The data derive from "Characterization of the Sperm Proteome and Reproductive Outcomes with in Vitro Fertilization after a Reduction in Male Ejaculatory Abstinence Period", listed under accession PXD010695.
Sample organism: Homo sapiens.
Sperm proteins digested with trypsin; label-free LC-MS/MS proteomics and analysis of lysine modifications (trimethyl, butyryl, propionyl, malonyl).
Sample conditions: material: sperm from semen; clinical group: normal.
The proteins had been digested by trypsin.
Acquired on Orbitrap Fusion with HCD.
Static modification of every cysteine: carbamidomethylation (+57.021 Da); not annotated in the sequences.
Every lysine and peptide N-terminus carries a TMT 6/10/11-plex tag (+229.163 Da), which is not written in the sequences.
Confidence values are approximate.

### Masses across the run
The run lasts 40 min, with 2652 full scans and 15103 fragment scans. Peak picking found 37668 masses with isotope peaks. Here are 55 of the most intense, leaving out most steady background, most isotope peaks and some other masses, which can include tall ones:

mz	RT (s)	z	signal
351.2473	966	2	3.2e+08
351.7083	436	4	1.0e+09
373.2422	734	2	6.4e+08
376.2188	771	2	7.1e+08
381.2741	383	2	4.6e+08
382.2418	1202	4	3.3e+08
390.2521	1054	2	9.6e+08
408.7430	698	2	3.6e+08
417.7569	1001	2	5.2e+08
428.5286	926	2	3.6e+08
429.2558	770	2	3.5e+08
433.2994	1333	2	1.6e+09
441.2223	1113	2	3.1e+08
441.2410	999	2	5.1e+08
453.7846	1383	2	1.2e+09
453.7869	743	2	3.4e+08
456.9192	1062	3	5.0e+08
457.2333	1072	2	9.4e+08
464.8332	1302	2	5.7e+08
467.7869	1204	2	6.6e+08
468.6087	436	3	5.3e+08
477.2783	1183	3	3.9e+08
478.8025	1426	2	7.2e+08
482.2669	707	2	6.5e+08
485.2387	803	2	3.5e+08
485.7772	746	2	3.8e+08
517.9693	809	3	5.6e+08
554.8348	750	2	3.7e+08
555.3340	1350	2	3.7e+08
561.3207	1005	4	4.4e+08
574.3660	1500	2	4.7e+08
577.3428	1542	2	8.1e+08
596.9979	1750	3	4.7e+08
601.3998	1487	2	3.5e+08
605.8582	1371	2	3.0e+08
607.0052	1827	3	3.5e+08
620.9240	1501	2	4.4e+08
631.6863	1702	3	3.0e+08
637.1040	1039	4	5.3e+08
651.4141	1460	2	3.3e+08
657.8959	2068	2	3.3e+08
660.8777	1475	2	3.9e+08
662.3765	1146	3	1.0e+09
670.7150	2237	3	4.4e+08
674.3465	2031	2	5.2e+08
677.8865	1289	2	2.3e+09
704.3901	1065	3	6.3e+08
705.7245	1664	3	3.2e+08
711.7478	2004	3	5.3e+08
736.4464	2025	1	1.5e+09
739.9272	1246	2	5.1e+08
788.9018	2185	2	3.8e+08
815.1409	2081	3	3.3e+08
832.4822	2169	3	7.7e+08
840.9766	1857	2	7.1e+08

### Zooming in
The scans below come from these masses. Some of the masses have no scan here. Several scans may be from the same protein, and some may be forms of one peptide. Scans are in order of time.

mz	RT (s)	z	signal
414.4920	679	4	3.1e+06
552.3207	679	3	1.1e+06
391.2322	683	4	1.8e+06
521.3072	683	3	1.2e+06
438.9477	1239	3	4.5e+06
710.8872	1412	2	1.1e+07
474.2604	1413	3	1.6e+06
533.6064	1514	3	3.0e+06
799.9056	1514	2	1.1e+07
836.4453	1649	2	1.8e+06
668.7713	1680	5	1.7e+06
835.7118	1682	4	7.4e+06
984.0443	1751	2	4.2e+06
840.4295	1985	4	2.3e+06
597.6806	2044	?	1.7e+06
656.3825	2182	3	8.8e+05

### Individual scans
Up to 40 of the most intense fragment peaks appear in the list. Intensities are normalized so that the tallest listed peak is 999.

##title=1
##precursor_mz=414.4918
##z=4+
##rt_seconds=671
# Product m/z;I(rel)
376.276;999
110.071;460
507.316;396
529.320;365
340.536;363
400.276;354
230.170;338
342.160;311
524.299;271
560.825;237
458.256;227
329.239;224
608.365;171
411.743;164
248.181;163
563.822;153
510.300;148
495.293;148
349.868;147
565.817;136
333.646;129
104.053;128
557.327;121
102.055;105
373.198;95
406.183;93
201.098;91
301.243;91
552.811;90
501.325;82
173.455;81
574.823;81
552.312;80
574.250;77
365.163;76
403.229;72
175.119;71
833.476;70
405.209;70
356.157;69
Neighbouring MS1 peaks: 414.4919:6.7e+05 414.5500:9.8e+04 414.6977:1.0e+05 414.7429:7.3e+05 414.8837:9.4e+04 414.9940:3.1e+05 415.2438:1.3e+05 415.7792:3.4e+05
Marked peaks: 102.055 (imm(E)), 104.053 (imm(M)), 110.071 (imm(H)), 230.170 (cleaved tag), 301.243 (a1), 329.239 (b1), 349.868 (b7^3+), 376.276 (y1), 400.276 (b2), 403.229 (b5-NH3^2+), 411.743 (b5^2+), 495.293 (y6^2+), 501.325 (a3), 507.316 (y2), 524.299 (b7^2+), 529.320 (b3), 563.822 (y7^2+), 565.817 (b8-H2O^2+), 574.823 (b8^2+), 608.365 (y3), 833.476 (y5)
Top hit: VAEHRPQTMK (prob. 99%)

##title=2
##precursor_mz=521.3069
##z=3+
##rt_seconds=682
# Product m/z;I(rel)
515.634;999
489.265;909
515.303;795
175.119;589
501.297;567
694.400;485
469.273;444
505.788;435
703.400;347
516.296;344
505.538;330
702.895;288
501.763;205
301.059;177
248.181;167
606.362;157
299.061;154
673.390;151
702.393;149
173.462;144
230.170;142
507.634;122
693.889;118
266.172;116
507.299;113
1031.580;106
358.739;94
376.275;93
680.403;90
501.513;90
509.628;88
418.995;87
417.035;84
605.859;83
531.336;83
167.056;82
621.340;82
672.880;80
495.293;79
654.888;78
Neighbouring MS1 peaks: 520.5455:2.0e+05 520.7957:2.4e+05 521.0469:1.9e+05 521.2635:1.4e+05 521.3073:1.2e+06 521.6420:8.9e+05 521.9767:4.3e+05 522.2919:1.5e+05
Marked peaks: 175.119 (y1), 230.170 (cleaved tag), 266.172 (y4^2+), 358.739 (b2^2+), 515.303 (precursor-H2O^3+), 515.634 (precursor-NH3^3+), 516.296 (b5^2+), 531.336 (y4), 694.400 (b8^2+), 1031.580 (b5)
Top hit: KEAEDSLRR (prob. 90%)

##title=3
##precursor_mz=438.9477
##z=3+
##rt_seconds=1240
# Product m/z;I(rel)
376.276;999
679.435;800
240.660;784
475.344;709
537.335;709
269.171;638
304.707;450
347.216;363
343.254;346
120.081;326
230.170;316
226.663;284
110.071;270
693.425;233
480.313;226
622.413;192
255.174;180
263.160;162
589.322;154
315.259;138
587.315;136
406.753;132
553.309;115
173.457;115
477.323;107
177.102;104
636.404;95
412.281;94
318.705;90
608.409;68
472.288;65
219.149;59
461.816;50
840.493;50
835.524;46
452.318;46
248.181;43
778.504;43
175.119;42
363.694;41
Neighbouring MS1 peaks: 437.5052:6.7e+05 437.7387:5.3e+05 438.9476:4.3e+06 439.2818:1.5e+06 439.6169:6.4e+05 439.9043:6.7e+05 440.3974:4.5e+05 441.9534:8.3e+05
Marked peaks: 110.071 (imm(H)), 120.081 (imm(F)), 230.170 (cleaved tag), 240.660 (b2^2+), 269.171 (b3^2+), 315.259 (a1), 318.705 (b4^2+), 343.254 (b1), 347.216 (b5^2+), 376.276 (y1), 452.318 (a2), 475.344 (y2), 480.313 (b2), 537.335 (b3), 608.409 (a4), 622.413 (y3), 636.404 (b4), 679.435 (y4), 693.425 (b5), 778.504 (y5), 835.524 (y6), 840.493 (b6)
Top hit: IHGVGFVK (prob. 99%)

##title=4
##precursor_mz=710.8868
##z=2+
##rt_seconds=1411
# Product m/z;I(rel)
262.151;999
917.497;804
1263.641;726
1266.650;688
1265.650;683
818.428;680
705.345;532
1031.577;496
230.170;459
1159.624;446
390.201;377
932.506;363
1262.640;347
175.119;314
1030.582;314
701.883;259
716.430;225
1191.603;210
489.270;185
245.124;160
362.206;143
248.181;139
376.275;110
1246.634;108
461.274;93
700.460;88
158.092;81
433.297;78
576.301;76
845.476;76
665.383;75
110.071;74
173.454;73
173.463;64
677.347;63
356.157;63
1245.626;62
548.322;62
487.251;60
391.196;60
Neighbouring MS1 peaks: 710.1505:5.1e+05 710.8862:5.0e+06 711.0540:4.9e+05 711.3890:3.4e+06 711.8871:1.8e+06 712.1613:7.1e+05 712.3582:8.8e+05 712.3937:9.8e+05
Marked peaks: 158.092 (y1-NH3), 175.119 (y1), 230.170 (cleaved tag), 245.124 (y2-NH3), 262.151 (y2), 362.206 (a1), 390.201 (b1), 391.196 (y3), 461.274 (a2), 487.251 (y4-NH3), 489.270 (b2), 576.301 (b3), 677.347 (a4), 701.883 (precursor-H2O^2+), 705.345 (b4), 716.430 (y6), 818.428 (b5), 845.476 (y7), 917.497 (b6), 932.506 (y8), 1030.582 (b7), 1031.577 (y9), 1159.624 (b8)
Top hit: CVSELVIESR (prob. 99%)

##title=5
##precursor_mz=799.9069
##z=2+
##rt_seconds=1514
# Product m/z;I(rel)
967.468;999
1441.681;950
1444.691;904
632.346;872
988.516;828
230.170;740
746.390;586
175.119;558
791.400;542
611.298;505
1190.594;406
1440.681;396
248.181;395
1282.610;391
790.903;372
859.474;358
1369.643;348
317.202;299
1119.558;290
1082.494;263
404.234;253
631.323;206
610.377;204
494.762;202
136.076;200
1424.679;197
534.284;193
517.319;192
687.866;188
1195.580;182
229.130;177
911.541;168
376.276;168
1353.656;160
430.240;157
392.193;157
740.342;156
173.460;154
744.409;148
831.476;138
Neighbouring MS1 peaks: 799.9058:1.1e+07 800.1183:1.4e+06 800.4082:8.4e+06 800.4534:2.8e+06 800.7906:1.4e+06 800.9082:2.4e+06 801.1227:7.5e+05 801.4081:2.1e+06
Marked peaks: 136.076 (imm(Y)), 175.119 (y1), 229.130 (y2-NH3), 230.170 (cleaved tag), 317.202 (b1), 392.193 (y3-NH3), 404.234 (b2), 517.319 (b3), 611.298 (y5), 632.346 (b4), 740.342 (y6), 746.390 (b5), 790.903 (precursor-H2O^2+), 791.400 (precursor-NH3^2+), 831.476 (a6), 859.474 (b6), 967.468 (y8), 988.516 (b7), 1082.494 (y9), 1119.558 (b8), 1190.594 (b9), 1195.580 (y10), 1282.610 (y11), 1353.656 (b10)
Top hit: SSLDNIEMAYAR (prob. 99%)

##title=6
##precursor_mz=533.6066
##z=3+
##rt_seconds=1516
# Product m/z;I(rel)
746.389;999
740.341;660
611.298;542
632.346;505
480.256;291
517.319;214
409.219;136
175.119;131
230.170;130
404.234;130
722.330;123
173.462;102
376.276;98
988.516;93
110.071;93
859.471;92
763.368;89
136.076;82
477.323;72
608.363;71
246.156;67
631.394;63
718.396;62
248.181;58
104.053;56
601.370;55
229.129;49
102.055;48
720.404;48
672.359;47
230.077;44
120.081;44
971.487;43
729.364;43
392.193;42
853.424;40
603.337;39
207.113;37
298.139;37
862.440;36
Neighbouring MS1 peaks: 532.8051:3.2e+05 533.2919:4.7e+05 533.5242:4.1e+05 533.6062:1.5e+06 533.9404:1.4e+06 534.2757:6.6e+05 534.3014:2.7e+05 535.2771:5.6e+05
The same neutral mass as scan 5, at another charge and at about the same time. The peaks in common include that scan's b3, b4, b5, b6, b7, y1, y5 and y6.
Marked peaks: 102.055 (imm(E)), 104.053 (imm(M)), 136.076 (imm(Y)), 175.119 (y1), 229.129 (y2-NH3), 230.077 (int. DN), 230.170 (cleaved tag), 246.156 (y2), 392.193 (y3-NH3), 404.234 (b2), 409.219 (y3), 480.256 (y4), 517.319 (b3), 611.298 (y5), 632.346 (b4), 718.396 (a5), 722.330 (y6-H2O), 729.364 (b5-NH3), 740.341 (y6), 746.389 (b5), 853.424 (y7), 859.471 (b6), 971.487 (b7-NH3), 988.516 (b7)
Top hit: SSLDNIEMAYAR (prob. 99%)

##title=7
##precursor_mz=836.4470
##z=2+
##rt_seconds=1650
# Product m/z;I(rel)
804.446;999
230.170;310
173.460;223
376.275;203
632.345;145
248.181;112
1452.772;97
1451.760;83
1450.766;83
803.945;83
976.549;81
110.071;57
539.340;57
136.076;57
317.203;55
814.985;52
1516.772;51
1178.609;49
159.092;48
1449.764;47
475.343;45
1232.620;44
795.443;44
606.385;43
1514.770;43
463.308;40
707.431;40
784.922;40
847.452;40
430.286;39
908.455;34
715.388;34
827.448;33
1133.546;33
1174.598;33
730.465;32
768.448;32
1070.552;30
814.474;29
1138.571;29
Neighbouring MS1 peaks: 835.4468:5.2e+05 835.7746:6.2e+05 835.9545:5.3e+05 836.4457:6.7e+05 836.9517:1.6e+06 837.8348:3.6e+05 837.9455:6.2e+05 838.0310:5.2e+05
Marked peaks: 159.092 (imm(W)), 230.170 (cleaved tag), 317.203 (b1), 376.275 (y1), 430.286 (b2), 475.343 (y2), 606.385 (y3), 632.345 (b4), 707.431 (y4), 804.446 (precursor-CH4SO^2+), 827.448 (precursor-H2O^2+), 976.549 (y6-CH4SO), 1133.546 (b8-CH4SO), 1178.609 (y8-CH4SO), 1232.620 (b9-CH4SO)
Top hit: SISDM(+15.99)WTMVK (prob. 99%)

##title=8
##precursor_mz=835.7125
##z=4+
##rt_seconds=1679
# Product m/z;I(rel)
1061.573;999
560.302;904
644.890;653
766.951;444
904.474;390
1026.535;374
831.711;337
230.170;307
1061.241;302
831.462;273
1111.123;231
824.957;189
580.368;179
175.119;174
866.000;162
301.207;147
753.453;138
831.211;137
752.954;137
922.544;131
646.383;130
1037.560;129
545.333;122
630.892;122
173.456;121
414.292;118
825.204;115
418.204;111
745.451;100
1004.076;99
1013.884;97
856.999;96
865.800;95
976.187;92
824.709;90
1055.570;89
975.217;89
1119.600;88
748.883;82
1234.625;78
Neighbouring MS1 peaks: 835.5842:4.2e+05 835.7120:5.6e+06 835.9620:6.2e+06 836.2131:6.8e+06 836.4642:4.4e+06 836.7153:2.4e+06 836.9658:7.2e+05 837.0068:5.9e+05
Marked peaks: 175.119 (y1), 230.170 (cleaved tag), 301.207 (b1), 414.292 (b2), 418.204 (y3), 545.333 (b3), 560.302 (y7^2+), 580.368 (b7^2+), 644.890 (b8^2+), 646.383 (b4), 745.451 (b5), 748.883 (y10^2+), 766.951 (b10^2+), 831.211 (precursor-H2O^4+), 831.462 (precursor-NH3^4+), 831.711 (precursor-NH3^4+ 13C), 856.999 (b12-H2O^2+), 865.800 (y18^3+), 866.000 (b12^2+), 904.474 (y13^2+), 922.544 (b13^2+), 976.187 (y21^3+), 1004.076 (b14^2+), 1013.884 (y22^3+), 1026.535 (y15^2+), 1111.123 (b16^2+), 1119.600 (y7), 1234.625 (y8)
Top hit: ALMTVGKEPFPTIYVDSQKENER (prob. 99%)

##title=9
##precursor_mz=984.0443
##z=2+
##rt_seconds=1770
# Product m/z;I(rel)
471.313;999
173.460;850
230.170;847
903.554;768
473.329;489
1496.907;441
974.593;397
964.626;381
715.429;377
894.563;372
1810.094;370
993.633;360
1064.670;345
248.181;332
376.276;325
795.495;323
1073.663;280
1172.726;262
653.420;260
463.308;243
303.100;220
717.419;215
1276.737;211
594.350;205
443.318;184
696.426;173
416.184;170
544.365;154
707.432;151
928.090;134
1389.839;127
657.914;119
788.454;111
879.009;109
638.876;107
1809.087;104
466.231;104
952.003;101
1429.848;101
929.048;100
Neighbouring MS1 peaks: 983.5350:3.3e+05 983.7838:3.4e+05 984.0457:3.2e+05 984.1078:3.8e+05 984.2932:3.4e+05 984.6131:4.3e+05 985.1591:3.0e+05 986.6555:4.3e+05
Marked peaks: none
Top hit: unknown

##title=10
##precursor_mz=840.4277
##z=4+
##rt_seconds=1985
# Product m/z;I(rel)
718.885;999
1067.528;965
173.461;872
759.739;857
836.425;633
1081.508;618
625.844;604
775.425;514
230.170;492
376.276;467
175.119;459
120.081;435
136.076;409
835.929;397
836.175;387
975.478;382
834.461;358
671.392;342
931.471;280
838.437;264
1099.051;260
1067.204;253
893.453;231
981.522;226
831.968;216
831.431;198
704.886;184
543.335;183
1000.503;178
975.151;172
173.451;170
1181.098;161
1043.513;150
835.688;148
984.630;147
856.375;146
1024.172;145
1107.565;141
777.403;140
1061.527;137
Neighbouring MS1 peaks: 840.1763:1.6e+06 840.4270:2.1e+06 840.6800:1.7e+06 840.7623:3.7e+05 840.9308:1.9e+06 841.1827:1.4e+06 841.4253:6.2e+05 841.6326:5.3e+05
Marked peaks: 120.081 (imm(F)), 136.076 (imm(Y)), 175.119 (y1), 230.170 (cleaved tag), 543.335 (b3), 671.392 (b4), 759.739 (b14^3+), 777.403 (y11^2+), 831.431 (b16^3+), 834.461 (b5), 835.929 (precursor-NH3^4+), 836.175 (precursor-NH3^4+ 13C), 836.425 (precursor-NH3^4+ 13C2), 838.437 (b11^2+), 893.453 (b18^3+), 931.471 (b19^3+), 975.151 (b20^3+), 975.478 (b20^3+ 13C), 981.522 (b6), 1000.503 (y22^3+), 1024.172 (b21^3+), 1081.508 (y9), 1099.051 (y16-NH3^2+), 1107.565 (y16^2+)
Top hit: EALQYFYFLRDEKDSQGENMFLR selected as M+1 (prob. 99%)

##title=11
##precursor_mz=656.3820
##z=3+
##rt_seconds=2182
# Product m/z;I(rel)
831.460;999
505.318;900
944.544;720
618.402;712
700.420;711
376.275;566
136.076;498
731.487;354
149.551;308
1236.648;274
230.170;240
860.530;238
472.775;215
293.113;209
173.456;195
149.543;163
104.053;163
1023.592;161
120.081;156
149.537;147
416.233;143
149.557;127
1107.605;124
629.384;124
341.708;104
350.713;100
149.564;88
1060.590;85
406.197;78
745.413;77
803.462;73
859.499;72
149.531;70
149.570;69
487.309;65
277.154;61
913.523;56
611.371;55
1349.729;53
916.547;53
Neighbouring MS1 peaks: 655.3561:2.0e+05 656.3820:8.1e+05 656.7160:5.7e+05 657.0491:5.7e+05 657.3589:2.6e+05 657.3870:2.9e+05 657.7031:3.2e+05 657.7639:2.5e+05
Marked peaks: 104.053 (imm(M)), 136.076 (imm(Y)), 230.170 (cleaved tag), 277.154 (int. LY), 293.113 (int. YE), 376.275 (y1), 406.197 (int. LYE), 487.309 (y2-H2O), 505.318 (y2), 611.371 (b5-H2O), 618.402 (y3), 629.384 (b5), 700.420 (b6), 731.487 (y4), 803.462 (a7), 831.460 (b7), 860.530 (y5), 916.547 (a8), 944.544 (b8), 1023.592 (y6), 1107.605 (b9), 1236.648 (b10), 1349.729 (b11)
Top hit: AGLGTAMLYELIEK (prob. 99%)

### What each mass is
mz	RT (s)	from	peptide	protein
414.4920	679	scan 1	VAEHRPQTMK	ANO1
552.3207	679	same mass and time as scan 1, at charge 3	VAEHRPQTMK	ANO1
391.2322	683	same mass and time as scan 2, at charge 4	KEAEDSLRR	NARS1
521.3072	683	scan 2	KEAEDSLRR	NARS1
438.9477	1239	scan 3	IHGVGFVK	ANO1
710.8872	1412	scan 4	CVSELVIESR	NUP93
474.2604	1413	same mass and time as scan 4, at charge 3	CVSELVIESR	NUP93
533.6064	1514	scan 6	SSLDNIEMAYAR	NUP93
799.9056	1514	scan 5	SSLDNIEMAYAR	NUP93
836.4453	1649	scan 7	SISDM(+15.99)WTMVK	NUP93
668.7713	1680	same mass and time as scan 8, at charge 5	ALMTVGKEPFPTIYVDSQKENER	NARS1
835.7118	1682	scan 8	ALMTVGKEPFPTIYVDSQKENER	NARS1
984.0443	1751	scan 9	no label	-
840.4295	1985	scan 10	EALQYFYFLRDEKDSQGENMFLR selected as M+1	NUP93
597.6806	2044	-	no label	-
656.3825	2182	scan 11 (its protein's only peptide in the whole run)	AGLGTAMLYELIEK	RNF25 (rests on one peptide)

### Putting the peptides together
- Scans 1 and 3: 2 peptides of Anoctamin-1 (ANO1, Q5XXA6). These scans cover residues 150-157 and 209-218 of its 986 residues.
- Scans 2 and 8: 2 peptides of Asparagine--tRNA ligase, cytoplasmic (NARS1, O43776). These scans cover residues 32-54 and 83-91 of its 548 residues.
- Scans 4, 5, 6, 7 and 10: 4 peptides of Nuclear pore complex protein Nup93 (NUP93, Q8N1F7). These scans cover residues 176-187, 219-228 and 546-578 of its 819 residues.